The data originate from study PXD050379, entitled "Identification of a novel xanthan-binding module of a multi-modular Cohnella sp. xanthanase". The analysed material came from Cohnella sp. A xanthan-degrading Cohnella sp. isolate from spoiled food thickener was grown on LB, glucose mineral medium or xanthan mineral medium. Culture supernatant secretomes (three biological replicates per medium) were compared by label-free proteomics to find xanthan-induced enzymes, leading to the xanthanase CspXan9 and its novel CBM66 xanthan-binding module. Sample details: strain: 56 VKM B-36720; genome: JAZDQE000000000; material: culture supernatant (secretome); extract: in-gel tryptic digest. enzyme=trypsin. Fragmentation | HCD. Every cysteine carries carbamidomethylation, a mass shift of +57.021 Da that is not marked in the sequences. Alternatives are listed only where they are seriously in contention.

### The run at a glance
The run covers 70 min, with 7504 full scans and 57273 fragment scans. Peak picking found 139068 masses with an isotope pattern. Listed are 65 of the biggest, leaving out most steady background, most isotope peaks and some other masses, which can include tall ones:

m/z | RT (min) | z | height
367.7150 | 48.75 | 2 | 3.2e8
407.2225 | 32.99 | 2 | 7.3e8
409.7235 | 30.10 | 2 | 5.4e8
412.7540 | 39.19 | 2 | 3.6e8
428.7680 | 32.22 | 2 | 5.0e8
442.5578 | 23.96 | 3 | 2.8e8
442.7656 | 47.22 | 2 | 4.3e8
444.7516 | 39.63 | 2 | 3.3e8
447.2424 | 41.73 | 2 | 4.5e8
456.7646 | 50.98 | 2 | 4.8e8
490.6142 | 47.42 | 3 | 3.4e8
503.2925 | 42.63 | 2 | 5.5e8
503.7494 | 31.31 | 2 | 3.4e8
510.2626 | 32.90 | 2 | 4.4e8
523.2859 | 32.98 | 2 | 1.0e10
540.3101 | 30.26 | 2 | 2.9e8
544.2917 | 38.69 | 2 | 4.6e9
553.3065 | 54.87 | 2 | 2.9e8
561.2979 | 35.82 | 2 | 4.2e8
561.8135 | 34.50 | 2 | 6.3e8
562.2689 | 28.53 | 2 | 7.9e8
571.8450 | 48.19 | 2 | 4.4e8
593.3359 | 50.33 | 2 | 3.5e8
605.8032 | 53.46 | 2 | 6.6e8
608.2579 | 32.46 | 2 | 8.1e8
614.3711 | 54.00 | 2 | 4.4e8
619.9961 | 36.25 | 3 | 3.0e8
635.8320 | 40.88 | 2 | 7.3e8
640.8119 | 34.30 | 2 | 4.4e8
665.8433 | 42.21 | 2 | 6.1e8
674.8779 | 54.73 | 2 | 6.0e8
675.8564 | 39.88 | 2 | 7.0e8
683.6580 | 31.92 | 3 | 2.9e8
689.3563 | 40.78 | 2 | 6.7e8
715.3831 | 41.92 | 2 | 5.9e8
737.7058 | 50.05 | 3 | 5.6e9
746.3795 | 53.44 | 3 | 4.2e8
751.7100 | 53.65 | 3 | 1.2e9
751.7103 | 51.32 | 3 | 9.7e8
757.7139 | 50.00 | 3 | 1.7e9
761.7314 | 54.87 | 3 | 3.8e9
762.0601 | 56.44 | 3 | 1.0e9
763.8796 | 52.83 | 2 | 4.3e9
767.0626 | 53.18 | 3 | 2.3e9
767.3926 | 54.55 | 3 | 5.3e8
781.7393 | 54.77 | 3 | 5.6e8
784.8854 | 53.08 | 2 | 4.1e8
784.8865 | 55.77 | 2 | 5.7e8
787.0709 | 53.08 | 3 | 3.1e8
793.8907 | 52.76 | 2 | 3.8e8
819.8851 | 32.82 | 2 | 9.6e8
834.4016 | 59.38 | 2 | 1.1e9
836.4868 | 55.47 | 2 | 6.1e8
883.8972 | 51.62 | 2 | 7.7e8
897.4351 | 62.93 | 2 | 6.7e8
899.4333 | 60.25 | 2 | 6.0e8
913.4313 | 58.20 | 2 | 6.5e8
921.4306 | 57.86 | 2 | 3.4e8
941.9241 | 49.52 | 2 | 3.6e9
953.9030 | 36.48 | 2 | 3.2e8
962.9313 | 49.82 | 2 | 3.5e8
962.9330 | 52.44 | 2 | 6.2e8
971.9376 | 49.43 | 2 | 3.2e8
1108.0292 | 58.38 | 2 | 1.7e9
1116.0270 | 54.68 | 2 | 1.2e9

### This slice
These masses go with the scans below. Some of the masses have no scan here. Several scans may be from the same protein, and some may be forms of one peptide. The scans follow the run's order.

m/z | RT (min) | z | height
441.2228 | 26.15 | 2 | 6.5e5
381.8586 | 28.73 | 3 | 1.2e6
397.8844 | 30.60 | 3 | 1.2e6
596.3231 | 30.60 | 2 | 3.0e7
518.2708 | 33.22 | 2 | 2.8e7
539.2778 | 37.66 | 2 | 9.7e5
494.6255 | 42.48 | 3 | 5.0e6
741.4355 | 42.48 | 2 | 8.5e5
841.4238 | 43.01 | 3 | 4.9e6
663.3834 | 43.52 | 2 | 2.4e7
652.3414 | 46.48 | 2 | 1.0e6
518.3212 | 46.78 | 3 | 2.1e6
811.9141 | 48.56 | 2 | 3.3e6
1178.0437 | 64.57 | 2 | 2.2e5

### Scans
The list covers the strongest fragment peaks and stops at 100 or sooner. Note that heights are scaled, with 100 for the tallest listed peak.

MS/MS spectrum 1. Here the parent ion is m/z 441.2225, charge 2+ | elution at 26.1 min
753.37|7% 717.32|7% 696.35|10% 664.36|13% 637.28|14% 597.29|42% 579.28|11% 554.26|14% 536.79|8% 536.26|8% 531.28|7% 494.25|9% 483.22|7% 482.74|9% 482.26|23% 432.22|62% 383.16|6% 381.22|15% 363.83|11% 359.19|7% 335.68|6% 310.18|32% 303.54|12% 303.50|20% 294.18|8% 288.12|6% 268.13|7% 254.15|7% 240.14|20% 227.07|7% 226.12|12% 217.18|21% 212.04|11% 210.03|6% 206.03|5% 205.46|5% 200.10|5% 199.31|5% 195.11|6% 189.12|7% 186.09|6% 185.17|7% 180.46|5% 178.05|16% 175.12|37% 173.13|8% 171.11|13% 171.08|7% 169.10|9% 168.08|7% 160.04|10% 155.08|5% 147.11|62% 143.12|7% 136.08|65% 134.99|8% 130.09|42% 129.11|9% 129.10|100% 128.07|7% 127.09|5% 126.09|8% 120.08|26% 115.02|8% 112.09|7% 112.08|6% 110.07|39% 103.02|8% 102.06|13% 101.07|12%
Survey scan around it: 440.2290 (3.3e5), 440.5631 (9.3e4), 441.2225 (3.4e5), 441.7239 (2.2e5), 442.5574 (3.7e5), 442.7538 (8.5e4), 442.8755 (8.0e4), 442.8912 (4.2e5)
Peak annotations: y1 +K at 147.11; y2 +Y at 310.18; y3 +A at 381.22; y4 +T at 482.26; y5 +D at 597.29; y6 +V at 696.35; y7 +G at 753.37; b2 +QG at 186.09; y1-H2O at 129.10; y1-NH3 at 130.09; y5-H2O at 579.28; b2-H2O at 168.08; b3-NH3 at 268.13; b4-NH3 at 383.16; b5-H2O at 483.22; b6-H2O at 554.26; b7-H2O at 717.32; a1 at 101.07; prec-H2O++ at 432.22; int(DTA) at 288.12; immonium Y at 136.08
Interpretation: QGVDTAYK, 99%
Protein: DAK2 domain-containing protein (KB449_15600, A0ABT6TKG0, Cohnella hashimotonis)

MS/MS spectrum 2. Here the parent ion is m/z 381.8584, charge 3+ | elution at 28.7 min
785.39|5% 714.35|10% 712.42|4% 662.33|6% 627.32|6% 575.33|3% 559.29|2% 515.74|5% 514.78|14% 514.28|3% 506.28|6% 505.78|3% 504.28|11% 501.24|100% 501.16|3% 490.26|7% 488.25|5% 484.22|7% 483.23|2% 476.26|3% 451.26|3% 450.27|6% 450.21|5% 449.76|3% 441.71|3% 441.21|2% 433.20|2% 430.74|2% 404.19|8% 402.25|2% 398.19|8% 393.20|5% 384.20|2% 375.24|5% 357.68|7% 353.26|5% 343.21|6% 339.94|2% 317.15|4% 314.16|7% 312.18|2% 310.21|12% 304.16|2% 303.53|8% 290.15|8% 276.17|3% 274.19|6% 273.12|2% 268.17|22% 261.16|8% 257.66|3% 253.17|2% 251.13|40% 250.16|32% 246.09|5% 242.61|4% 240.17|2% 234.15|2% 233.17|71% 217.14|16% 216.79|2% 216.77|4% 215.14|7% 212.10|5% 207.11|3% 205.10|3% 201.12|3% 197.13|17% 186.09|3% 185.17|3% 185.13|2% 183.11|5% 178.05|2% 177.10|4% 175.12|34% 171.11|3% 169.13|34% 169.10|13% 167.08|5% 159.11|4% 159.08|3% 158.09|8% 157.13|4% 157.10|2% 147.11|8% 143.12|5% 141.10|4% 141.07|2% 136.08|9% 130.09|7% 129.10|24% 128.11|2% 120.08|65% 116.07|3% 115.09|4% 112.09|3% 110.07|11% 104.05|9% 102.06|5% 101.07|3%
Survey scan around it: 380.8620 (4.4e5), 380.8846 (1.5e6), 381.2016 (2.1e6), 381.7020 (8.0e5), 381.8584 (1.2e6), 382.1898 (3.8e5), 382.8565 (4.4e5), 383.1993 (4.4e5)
Peak annotations: y1 +R at 175.12; y3 +SL at 375.24; y4 +D at 490.26; y5 +H at 627.32; y5++ at 314.16; y6 +S at 714.35; y6++ at 357.68; y7 +A at 785.39; y7++ at 393.20; y8++ +N at 450.21; y9++ +M at 515.74; y1-NH3 at 158.09; y7-H2O++ at 384.20; y8-H2O++ at 441.21; y8-NH3++ at 441.71; a2 at 217.14; immonium M at 104.05; immonium H at 110.07; immonium R-NH3 at 112.09
Interpretation: LMNASHDSLR, 99%
Protein: Galactokinase (galK, A0ABT6TLG4, Cohnella hashimotonis)

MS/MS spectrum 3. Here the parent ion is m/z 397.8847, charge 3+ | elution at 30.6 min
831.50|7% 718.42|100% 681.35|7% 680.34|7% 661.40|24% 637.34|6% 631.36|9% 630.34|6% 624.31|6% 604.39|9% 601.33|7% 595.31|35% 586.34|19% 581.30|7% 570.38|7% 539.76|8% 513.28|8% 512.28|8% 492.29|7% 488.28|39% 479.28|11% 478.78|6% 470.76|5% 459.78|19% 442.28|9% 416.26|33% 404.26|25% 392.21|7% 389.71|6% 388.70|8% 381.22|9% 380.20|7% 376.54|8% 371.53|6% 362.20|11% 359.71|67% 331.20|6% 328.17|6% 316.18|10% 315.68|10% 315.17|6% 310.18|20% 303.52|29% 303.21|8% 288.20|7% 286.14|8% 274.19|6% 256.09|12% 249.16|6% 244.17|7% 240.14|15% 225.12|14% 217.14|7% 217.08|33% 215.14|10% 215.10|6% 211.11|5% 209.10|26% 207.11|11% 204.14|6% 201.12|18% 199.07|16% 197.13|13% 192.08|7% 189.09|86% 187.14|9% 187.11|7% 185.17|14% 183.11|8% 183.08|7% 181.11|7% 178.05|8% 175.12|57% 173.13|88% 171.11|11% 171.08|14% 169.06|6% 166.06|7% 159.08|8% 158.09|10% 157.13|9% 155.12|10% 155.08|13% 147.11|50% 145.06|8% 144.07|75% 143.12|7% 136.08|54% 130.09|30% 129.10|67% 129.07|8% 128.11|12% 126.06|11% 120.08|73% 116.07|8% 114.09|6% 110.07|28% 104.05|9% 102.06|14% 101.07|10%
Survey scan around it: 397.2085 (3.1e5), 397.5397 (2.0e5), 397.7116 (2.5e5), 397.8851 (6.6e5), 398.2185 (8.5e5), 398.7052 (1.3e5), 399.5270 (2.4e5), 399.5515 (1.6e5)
Peak annotations: y1 +R at 175.12; y2 +K at 303.21; y3 +T at 404.26; y5 +SI at 604.39; y6 +G at 661.40; y6++ at 331.20; y7 +G at 718.42; y7++ at 359.71; y8 +I at 831.50; y8++ at 416.26; y9++ +S at 459.78; y10++ +G at 488.28; b2 +DT at 217.08; y1-NH3 at 158.09; y10-H2O++ at 479.28; b2-H2O at 199.07; b3-H2O at 256.09; a2 at 189.09; int(GSIG) at 315.17
Interpretation: DTGSIGGSITKR, 99%
Protein: Alpha/beta-type small acid-soluble spore protein (KB449_19255, A0ABT6TJV1, Cohnella hashimotonis)

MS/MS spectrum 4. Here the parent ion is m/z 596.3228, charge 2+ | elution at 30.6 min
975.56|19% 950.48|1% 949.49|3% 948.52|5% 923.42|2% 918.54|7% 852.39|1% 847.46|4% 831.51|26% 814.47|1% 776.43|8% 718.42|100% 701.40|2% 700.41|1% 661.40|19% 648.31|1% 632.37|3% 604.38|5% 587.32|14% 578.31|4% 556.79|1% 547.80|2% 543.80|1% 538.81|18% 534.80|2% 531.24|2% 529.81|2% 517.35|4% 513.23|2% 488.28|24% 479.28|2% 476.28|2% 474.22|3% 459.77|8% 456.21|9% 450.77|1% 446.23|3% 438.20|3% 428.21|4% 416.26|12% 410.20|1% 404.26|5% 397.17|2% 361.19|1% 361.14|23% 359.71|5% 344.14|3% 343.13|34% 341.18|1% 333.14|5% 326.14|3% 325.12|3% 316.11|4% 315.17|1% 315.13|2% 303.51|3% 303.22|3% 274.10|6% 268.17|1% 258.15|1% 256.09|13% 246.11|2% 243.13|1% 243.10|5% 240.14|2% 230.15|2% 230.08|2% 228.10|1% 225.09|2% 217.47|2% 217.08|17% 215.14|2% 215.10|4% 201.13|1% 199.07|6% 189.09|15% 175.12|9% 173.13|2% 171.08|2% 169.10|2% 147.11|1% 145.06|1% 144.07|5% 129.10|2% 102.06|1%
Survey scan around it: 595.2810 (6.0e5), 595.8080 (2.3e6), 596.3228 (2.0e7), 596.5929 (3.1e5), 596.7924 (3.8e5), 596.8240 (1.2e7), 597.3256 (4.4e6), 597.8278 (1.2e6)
The same neutral mass as scan 3, in a different charge state and at about the same time. Shared peaks include that scan's y5, y6, y7, y7++, y8, y8++, y9++ and y10++.
Peak annotations: y1 +R at 175.12; y2 +K at 303.22; y3 +T at 404.26; y4 +I at 517.35; y5 +S at 604.38; y6 +G at 661.40; y7 +G at 718.42; y7++ at 359.71; y8 +I at 831.51; y8++ at 416.26; y9 +S at 918.54; y9++ at 459.77; y10 +G at 975.56; y10++ at 488.28; y11++ +T at 538.81; b2 +DT at 217.08; b3 +G at 274.10; b4 +S at 361.14; b5 +I at 474.22; b6 +G at 531.24; y7-H2O at 700.41; y7-NH3 at 701.40; y9-H2O++ at 450.77; y10-H2O++ at 479.28; y11-H2O++ at 529.81; b2-H2O at 199.07; b3-H2O at 256.09; b4-H2O at 343.13; b5-H2O at 456.21; b6-H2O at 513.23; a2 at 189.09; a3 at 246.11; a4 at 333.14; a5 at 446.23; prec-H2O++ at 587.32; int(GS) at 145.06; int(SI) at 201.13; int(IT) at 215.14; int(TK) at 230.15; int(GSI) at 258.15
Interpretation: DTGSIGGSITKR, 99%
Protein: Alpha/beta-type small acid-soluble spore protein (KB449_19255, A0ABT6TJV1, Cohnella hashimotonis)

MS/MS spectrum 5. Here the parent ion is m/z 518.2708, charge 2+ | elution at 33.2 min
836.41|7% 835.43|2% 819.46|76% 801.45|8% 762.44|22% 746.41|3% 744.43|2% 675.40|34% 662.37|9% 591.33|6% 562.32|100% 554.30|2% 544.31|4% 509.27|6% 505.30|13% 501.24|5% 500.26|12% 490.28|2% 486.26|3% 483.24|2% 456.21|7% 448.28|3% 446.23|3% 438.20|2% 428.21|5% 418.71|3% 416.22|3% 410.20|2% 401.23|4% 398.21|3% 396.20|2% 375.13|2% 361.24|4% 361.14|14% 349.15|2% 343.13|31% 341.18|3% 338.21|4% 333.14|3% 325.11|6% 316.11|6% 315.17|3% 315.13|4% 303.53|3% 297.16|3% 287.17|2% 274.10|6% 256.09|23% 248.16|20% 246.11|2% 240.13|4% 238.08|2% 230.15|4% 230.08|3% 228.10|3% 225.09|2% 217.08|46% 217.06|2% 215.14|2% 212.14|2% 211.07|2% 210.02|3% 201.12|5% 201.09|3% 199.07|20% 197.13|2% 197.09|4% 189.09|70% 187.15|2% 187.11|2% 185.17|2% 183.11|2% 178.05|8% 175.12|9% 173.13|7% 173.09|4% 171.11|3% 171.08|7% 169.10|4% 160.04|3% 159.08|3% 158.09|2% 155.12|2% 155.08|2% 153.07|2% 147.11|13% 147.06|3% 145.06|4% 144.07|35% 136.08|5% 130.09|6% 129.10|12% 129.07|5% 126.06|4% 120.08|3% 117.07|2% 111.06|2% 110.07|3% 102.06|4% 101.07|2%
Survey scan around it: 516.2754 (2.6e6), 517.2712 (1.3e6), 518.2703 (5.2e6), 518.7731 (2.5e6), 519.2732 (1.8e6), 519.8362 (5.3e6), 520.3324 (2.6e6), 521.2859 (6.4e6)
Against scan 4, this peptide measures about 156.10 Da lighter. Shared peaks include scan 4's b2, b3 and b4. Moved by the same mass: scan 4's y2 to 147.11 (y1 here), y3 to 248.16 (y2 here), y4 to 361.24 (y3 here), y5 to 448.28 (y4 here), y6 to 505.30 (y5 here).
Peak annotations: y1 +K at 147.11; y2 +T at 248.16; y3 +I at 361.24; y4 +S at 448.28; y5 +G at 505.30; y6 +G at 562.32; y7 +I at 675.40; y7++ at 338.21; y8 +S at 762.44; y9 +G at 819.46; b2 +DT at 217.08; b3 +G at 274.10; b4 +S at 361.14; y1-H2O at 129.10; y1-NH3 at 130.09; y2-H2O at 230.15; y6-H2O at 544.31; y8-H2O at 744.43; y9-H2O at 801.45; y9-H2O++ at 401.23; b2-H2O at 199.07; b3-H2O at 256.09; b4-H2O at 343.13; b5-H2O at 456.21; a2 at 189.09; a3 at 246.11; a4 at 333.14; prec-H2O++ at 509.27; int(GS-CO) at 117.07; int(GS) at 145.06; int(TG) at 159.08; int(IG) at 171.11; int(SI-CO) at 173.13; int(SI-H2O) at 183.11; int(IT-CO) at 187.15; int(IT-H2O) at 197.13; int(SI) at 201.12; int(IT) at 215.14; int(GSIG) at 315.17
Interpretation: DTGSIGGSITK, 99%
Protein: Alpha/beta-type small acid-soluble spore protein (KB449_19255, A0ABT6TJV1, Cohnella hashimotonis)

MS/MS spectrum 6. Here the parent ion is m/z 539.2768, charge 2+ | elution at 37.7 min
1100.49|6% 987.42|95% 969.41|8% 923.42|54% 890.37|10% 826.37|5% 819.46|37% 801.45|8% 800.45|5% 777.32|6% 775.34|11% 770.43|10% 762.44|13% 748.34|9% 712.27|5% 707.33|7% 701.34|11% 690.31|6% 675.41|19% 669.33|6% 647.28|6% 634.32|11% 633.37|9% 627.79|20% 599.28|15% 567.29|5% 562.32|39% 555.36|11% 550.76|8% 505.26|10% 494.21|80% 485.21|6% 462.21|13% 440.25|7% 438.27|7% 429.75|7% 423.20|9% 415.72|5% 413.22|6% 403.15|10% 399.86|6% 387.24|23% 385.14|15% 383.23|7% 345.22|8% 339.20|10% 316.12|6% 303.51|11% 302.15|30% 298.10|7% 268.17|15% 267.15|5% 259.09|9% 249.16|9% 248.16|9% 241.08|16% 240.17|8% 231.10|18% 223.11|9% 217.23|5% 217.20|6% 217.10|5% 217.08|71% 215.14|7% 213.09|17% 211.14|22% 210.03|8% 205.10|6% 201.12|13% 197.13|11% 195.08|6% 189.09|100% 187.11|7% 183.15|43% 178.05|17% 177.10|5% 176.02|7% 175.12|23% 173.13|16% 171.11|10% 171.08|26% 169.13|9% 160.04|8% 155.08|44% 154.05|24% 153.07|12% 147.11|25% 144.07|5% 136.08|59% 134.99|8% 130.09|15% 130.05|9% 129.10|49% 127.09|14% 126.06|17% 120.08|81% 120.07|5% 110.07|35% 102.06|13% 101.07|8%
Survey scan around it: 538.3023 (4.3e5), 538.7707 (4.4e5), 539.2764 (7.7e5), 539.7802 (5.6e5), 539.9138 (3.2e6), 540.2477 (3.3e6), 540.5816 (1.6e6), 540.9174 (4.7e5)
Peak annotations: y1 +K at 147.11; y2 +T at 248.16; y6 at 562.32; y7 +I at 675.41; y8 +S at 762.44; y9 +G at 819.46; b2 +(ac)-DT at 259.09; b3 +G at 316.12; b4 +S at 403.15; y1-H2O at 129.10; y1-NH3 at 130.09; y9-H2O at 801.45; b2-H2O at 241.08; b3-H2O at 298.10; b4-H2O at 385.14; a1 at 130.05; a2 at 231.10
Interpretation: (ac)-DTGSIGGSITK, 35%; alternatively something unlisted, 65%
Protein: Alpha/beta-type small acid-soluble spore protein (KB449_19255, A0ABT6TJV1, Cohnella hashimotonis), if the peptide is right

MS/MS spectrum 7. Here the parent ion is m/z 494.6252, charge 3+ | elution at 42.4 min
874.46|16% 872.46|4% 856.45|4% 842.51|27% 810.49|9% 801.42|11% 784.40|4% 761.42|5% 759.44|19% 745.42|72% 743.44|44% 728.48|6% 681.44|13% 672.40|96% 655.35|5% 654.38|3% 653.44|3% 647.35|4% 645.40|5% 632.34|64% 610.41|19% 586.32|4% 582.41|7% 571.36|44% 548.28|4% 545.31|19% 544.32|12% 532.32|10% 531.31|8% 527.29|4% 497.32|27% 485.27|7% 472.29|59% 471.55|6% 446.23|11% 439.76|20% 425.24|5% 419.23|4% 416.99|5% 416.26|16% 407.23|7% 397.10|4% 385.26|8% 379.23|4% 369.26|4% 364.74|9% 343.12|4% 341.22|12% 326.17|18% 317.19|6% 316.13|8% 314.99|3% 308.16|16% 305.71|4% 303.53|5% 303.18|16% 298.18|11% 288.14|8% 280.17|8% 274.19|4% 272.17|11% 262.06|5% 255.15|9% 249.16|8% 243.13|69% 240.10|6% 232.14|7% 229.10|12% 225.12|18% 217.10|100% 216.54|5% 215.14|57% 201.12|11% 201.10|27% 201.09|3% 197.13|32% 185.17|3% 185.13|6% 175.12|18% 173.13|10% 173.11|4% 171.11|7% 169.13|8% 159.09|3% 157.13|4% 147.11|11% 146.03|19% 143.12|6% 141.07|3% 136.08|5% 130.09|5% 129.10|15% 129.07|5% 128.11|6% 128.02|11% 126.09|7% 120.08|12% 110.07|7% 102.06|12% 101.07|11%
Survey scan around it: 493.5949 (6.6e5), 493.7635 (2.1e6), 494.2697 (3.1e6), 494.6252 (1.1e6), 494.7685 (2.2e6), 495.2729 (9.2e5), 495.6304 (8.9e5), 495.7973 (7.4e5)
Peak annotations: y1 +R at 175.12; y2 +G at 232.14; y3 +A at 303.18; y4 +L at 416.26; y5 +Q at 544.32; y7 +EQ at 801.42; y8 +A at 872.46; b3 +RLV at 369.26; b4 +Q at 497.32; b4++ at 249.16; b5 +I at 610.41; b5++ at 305.71; b6 +A at 681.44; b6++ at 341.22; b7 +E at 810.49; b12++ at 654.38; y5-NH3 at 527.29; y6-NH3 at 655.35; y7-NH3 at 784.40; a5 at 582.41; a6 at 653.44; immonium Q at 101.07; immonium E at 102.06
Interpretation: RLVQIAEQQLAGR, 90%
Protein: Alpha/beta-type small acid-soluble spore protein (KB449_19255, A0ABT6TJV1, Cohnella hashimotonis)

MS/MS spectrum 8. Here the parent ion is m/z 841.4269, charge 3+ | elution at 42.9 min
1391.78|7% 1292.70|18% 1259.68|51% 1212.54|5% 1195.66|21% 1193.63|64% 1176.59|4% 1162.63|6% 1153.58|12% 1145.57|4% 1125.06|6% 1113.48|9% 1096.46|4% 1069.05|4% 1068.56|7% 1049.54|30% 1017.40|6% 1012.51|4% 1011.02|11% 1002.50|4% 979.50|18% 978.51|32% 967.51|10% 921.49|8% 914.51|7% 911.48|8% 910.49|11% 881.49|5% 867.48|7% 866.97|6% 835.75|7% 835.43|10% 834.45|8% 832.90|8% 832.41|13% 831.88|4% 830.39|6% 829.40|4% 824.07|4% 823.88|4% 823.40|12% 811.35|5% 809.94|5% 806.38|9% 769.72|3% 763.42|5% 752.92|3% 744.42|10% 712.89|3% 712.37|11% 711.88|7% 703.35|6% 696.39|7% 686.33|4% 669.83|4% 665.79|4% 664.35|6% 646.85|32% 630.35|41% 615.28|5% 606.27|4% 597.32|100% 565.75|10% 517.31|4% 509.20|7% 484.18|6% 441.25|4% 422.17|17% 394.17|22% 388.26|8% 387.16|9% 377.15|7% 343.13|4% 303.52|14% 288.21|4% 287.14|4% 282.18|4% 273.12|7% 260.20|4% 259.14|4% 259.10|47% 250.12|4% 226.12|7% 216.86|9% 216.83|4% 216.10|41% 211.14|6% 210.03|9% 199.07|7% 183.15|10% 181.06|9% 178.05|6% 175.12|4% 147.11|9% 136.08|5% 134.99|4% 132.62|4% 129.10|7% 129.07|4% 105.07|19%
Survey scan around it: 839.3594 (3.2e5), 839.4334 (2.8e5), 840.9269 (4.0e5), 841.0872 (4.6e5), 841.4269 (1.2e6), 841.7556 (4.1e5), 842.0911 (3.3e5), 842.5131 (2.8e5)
Peak annotations: y1 +K at 147.11; y2 +L at 260.20; y3 +Q at 388.26; y7 at 744.42; y8 +H at 881.49; y8++ at 441.25; y11 +PQS at 1193.63; y11++ at 597.32; y12 +V at 1292.70; y12++ at 646.85; y13 +V at 1391.78; y13++ at 696.39; y14++ +L at 752.92; y15++ +N at 809.94; y16++ +N at 866.97; y17++ +S at 910.49; y18++ +N at 967.51; y19++ +S at 1011.02; y21++ +NN at 1125.06; y22++ +G at 1153.58; b2 +SQ at 216.10; b3 +G at 273.12; b4 +N at 387.16; b10 at 1017.40; y1-H2O at 129.10; y11-NH3 at 1176.59; y19-NH3++ at 1002.50; b2-NH3 at 199.07; b5-NH3 at 484.18; b11-NH3 at 1113.48; b12-NH3 at 1212.54; y16++ iso1 at 867.48
Interpretation: SQGNNSNSNNLVVPQSHGALDQLK with an M+1 precursor, 99%
Protein: Alpha/beta-type small acid-soluble spore protein (KB449_19255, A0ABT6TJV1, Cohnella hashimotonis)

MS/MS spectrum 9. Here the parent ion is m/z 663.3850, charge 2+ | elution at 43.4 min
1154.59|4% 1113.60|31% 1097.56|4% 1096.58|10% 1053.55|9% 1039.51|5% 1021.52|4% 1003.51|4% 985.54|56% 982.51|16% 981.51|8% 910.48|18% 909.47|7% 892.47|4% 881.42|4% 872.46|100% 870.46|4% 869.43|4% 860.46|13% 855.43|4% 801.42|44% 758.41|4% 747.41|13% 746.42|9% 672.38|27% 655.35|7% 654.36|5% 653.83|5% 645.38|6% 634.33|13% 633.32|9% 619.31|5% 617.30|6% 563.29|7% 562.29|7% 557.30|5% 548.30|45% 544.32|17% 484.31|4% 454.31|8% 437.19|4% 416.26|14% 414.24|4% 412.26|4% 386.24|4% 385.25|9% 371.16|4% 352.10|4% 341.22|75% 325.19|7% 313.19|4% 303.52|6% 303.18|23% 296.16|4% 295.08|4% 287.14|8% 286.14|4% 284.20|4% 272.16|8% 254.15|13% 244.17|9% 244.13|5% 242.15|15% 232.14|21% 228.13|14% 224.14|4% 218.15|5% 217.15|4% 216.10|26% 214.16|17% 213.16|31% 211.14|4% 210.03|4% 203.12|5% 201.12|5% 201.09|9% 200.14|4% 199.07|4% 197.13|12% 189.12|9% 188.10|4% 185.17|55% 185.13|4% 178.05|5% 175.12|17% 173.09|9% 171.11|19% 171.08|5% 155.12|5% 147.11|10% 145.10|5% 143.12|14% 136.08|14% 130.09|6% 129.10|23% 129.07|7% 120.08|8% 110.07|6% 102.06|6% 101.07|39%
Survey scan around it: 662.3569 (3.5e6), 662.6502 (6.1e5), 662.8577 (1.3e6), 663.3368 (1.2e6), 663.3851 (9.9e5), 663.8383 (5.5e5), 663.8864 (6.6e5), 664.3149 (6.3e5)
Relative to scan 7, the neutral mass is about 156.10 Da lighter. Shared peaks include that scan's y1, y2, y3, y4, y5, y7 and y8. Shifted by that mass: scan 7's b3 to 213.16 (b2 here), b4 to 341.22 (b3 here), b5 to 454.31 (b4 here).
Peak annotations: y1 +R at 175.12; y2 +G at 232.14; y3 +A at 303.18; y4 +L at 416.26; y5 +Q at 544.32; y6 +Q at 672.38; y7 +E at 801.42; y8 +A at 872.46; y9 +I at 985.54; y10 +Q at 1113.60; y10++ at 557.30; b2 +LV at 213.16; b3 +Q at 341.22; b4 +I at 454.31; y6-NH3 at 655.35; y8-NH3 at 855.43; y10-NH3 at 1096.58; y10-H2O++ at 548.30; a2 at 185.17; int(AG) at 129.07; int(AE-CO) at 173.09; int(IA) at 185.13; int(VQ-CO) at 200.14; int(AE) at 201.09; int(QI-CO) at 214.16; int(VQ) at 228.13; int(QI) at 242.15; int(QIA) at 313.19; int(VQIA) at 412.26; immonium Q at 101.07; immonium E at 102.06
Interpretation: LVQIAEQQLAGR, 99%
Protein: Alpha/beta-type small acid-soluble spore protein (KB449_19255, A0ABT6TJV1, Cohnella hashimotonis)

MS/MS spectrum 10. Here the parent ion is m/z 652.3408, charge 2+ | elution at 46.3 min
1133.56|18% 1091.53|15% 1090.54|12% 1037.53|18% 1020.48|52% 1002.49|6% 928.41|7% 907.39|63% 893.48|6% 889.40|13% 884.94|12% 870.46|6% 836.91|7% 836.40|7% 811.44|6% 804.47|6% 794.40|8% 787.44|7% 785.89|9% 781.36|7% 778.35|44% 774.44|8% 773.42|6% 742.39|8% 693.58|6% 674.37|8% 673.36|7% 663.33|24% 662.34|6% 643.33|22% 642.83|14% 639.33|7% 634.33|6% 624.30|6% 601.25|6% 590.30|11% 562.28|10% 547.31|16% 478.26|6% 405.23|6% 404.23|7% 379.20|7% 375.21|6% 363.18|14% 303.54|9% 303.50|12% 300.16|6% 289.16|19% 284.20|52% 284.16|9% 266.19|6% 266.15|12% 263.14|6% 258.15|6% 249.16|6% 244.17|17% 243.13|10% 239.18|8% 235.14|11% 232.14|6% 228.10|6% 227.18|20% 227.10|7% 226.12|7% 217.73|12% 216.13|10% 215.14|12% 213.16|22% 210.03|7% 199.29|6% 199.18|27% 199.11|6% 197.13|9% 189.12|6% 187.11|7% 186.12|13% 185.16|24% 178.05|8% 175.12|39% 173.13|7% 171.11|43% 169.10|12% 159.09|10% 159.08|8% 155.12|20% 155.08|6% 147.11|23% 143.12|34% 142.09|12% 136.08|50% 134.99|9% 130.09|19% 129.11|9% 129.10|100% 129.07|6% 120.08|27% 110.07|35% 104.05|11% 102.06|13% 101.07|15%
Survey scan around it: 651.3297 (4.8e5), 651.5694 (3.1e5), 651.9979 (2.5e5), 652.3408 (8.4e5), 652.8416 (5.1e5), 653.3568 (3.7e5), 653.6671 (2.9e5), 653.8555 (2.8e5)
Peak annotations: y1 +R at 175.12; y3 +GM at 363.18; y5 +AQ at 562.28; y6 +T at 663.33; y7 +D at 778.35; y8 +E at 907.39; y9 +L at 1020.48; y10 +I at 1133.56; b2 +GI at 171.11; b3 +I at 284.20; b7 at 742.39; b3-H2O at 266.19; a2 at 143.12; prec-H2O++ at 643.33; immonium Q at 101.07; immonium E at 102.06; immonium M at 104.05; immonium R at 129.11
Interpretation: GIILEDTAQGMR, 99%
Protein: Cysteine--tRNA ligase (cysS, A0ABT6T9L4, Cohnella hashimotonis)

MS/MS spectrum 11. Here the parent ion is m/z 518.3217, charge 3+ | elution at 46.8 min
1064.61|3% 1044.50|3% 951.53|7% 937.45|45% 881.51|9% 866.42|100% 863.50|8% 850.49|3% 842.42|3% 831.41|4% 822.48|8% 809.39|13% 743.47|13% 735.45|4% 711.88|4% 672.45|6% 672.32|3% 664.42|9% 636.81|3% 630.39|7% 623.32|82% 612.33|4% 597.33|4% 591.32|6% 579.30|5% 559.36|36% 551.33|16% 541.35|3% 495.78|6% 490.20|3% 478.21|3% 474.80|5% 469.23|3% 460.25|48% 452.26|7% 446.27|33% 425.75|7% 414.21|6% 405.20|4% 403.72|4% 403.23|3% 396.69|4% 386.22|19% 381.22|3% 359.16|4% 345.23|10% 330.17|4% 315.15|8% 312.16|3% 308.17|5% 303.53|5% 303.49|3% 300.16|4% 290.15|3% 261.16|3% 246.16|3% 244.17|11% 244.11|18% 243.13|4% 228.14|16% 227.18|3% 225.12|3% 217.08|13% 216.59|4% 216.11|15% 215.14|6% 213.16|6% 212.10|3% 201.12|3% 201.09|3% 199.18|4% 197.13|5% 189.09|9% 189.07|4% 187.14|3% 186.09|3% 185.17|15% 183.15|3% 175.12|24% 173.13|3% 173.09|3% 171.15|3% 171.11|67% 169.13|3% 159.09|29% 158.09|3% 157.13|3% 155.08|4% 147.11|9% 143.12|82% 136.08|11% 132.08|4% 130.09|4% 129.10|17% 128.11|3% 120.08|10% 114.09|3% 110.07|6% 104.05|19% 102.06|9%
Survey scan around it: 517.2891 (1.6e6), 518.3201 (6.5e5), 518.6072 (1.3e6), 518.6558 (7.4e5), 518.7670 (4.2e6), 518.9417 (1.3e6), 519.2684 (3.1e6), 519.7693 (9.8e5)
Peak annotations: y1 +R at 175.12; y2 +A at 246.16; y3 +V at 345.23; y4 +T at 446.27; y5 +L at 559.36; y6 +I at 672.45; b2 +AV at 171.11; b9 at 881.51; y1-NH3 at 158.09; y5-H2O at 541.35; b9-H2O at 863.50; a2 at 143.12; int(PVEGTI) at 597.33; immonium E at 102.06
Interpretation: AVVKPVEGTILTVAR, 99%
Protein: DAK2 domain-containing protein (KB449_15600, A0ABT6TKG0, Cohnella hashimotonis)
Probable co-eluting peptide: VAGWYGLDR (2+), giving b3 at 228.14; y2 at 290.15; y3 at 403.23; b4 at 414.21; y4 at 460.25; y5 at 623.32; y6 at 809.39; y7 at 866.42; y8 at 937.45

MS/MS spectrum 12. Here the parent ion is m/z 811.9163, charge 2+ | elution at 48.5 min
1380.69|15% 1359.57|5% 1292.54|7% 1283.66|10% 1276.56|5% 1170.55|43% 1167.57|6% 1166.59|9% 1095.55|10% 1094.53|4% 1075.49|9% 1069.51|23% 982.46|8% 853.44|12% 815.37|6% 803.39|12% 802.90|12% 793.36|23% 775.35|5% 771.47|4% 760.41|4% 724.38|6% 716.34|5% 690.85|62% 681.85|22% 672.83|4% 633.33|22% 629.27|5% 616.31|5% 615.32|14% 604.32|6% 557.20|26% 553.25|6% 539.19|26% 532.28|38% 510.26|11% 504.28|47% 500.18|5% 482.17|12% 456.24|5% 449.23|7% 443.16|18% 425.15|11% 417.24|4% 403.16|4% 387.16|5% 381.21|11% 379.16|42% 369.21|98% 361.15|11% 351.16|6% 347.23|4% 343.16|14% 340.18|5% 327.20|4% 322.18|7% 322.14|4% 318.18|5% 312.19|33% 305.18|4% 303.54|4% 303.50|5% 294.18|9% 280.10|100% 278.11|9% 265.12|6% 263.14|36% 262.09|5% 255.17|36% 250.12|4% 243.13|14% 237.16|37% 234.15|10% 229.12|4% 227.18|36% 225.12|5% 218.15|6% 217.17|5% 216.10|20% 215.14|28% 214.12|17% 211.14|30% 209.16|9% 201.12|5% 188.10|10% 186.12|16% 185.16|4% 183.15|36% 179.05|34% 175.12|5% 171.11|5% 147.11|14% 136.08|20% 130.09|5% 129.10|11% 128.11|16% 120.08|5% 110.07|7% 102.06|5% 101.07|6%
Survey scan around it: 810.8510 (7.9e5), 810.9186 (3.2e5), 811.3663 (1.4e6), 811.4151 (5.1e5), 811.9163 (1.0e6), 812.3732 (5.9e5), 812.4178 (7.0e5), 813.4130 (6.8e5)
Peak annotations: y1 +K at 147.11; y2 +A at 218.15; y3 +Y at 381.21; y4 +E at 510.26; y7 +E(me)TV at 853.44; y8 +E at 982.46; y9 +S at 1069.51; y10 +T at 1170.55; y12 +PL at 1380.69; y12++ at 690.85; b2 +EL at 243.13; b3 +P at 340.18; y1-H2O at 129.10; y1-NH3 at 130.09; y2-NH3 at 201.12; y12-H2O++ at 681.85; b2-H2O at 225.12; b3-H2O at 322.18; b10-H2O at 1095.55; a1 at 102.06; a2 at 215.14; a3 at 312.19; prec-H2O++ at 802.90; immonium Y at 136.08
Interpretation: ELPLTSEE(me)TVEYAK, 65%; alternatively ELPLTSEETVE(me)YAK, 5%; alternatively something unlisted, 30%
Protein: Stage V sporulation protein R (DFP98_118156, A0A3D9IXS1, Cohnella phaseoli), if the peptide is right

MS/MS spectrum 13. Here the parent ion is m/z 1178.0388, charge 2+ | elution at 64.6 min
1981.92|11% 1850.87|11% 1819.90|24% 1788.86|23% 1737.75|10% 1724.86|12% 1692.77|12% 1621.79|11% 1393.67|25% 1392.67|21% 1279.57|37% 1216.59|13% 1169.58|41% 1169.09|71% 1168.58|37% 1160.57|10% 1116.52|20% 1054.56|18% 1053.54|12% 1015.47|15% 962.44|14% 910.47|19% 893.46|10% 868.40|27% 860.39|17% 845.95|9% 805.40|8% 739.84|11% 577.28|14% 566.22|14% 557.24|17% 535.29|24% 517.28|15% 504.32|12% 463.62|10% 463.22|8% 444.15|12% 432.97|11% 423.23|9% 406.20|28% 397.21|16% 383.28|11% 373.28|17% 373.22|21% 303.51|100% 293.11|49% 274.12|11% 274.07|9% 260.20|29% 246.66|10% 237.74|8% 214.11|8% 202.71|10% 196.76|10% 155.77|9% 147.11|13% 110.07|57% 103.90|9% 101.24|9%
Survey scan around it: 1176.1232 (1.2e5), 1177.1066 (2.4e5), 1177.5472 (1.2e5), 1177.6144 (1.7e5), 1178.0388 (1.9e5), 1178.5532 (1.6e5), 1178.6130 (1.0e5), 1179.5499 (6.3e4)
Peak annotations: y3 +PTR at 373.22; y5 +GM(ox) at 577.28; y8 +GAY at 868.40; y9 +F at 1015.47; y10 +T at 1116.52; y11 +Y at 1279.57; y12 +I at 1392.67; y16 at 1788.86; b2 +YE at 293.11; b3 +I at 406.20; b4 +C at 566.22; b8 at 962.44; int(PADI) at 397.21; int(CPAD) at 444.15; y12 iso1 at 1393.67
Interpretation: YEICPADIIYTFGAYGM(ox)PTR with an M+1 precursor, 90%
Protein: Stage V sporulation protein R (DFP98_118156, A0A3D9IXS1, Cohnella phaseoli)

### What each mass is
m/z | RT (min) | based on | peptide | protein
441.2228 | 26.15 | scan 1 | QGVDTAYK | DAK2 domain-containing protein (A0ABT6TKG0)
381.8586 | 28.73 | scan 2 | LMNASHDSLR | galK
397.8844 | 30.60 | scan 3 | DTGSIGGSITKR | Alpha/beta-type small acid-soluble spore protein (A0ABT6TJV1)
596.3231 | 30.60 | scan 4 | DTGSIGGSITKR | Alpha/beta-type small acid-soluble spore protein (A0ABT6TJV1)
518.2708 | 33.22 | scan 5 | DTGSIGGSITK | Alpha/beta-type small acid-soluble spore protein (A0ABT6TJV1)
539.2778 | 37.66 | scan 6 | (ac)-DTGSIGGSITK (only a guess) | Alpha/beta-type small acid-soluble spore protein (A0ABT6TJV1), if the peptide is right
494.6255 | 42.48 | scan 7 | RLVQIAEQQLAGR | Alpha/beta-type small acid-soluble spore protein (A0ABT6TJV1)
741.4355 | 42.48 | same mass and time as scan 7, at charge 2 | RLVQIAEQQLAGR | Alpha/beta-type small acid-soluble spore protein (A0ABT6TJV1)
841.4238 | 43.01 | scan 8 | SQGNNSNSNNLVVPQSHGALDQLK with an M+1 precursor | Alpha/beta-type small acid-soluble spore protein (A0ABT6TJV1)
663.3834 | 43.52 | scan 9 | LVQIAEQQLAGR | Alpha/beta-type small acid-soluble spore protein (A0ABT6TJV1)
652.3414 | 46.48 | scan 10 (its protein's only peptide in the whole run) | GIILEDTAQGMR | cysS (rests on one peptide)
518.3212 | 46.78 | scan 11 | AVVKPVEGTILTVAR | DAK2 domain-containing protein (A0ABT6TKG0)
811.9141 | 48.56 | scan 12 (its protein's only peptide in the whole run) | ELPLTSEE(me)TVEYAK (uncertain) | Stage V sporulation protein R (A0A3D9IXS1), if the peptide is right (rests on one peptide)
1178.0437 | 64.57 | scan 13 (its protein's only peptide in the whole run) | YEICPADIIYTFGAYGM(ox)PTR with an M+1 precursor | Stage V sporulation protein R (A0A3D9IXS1) (rests on one peptide)

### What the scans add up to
- Scans 1 and 11: 2 peptides of DAK2 domain-containing protein (KB449_15600, A0ABT6TKG0, Cohnella hashimotonis). These scans cover residues 116-138 of its 607 residues.
- Scans 3, 4, 5, 7, 8 and 9: 5 peptides of Alpha/beta-type small acid-soluble spore protein (KB449_19255, A0ABT6TJV1, Cohnella hashimotonis). These scans cover residues 2-25 and 49-72 of its 73 residues. Scan 6 may belong here too.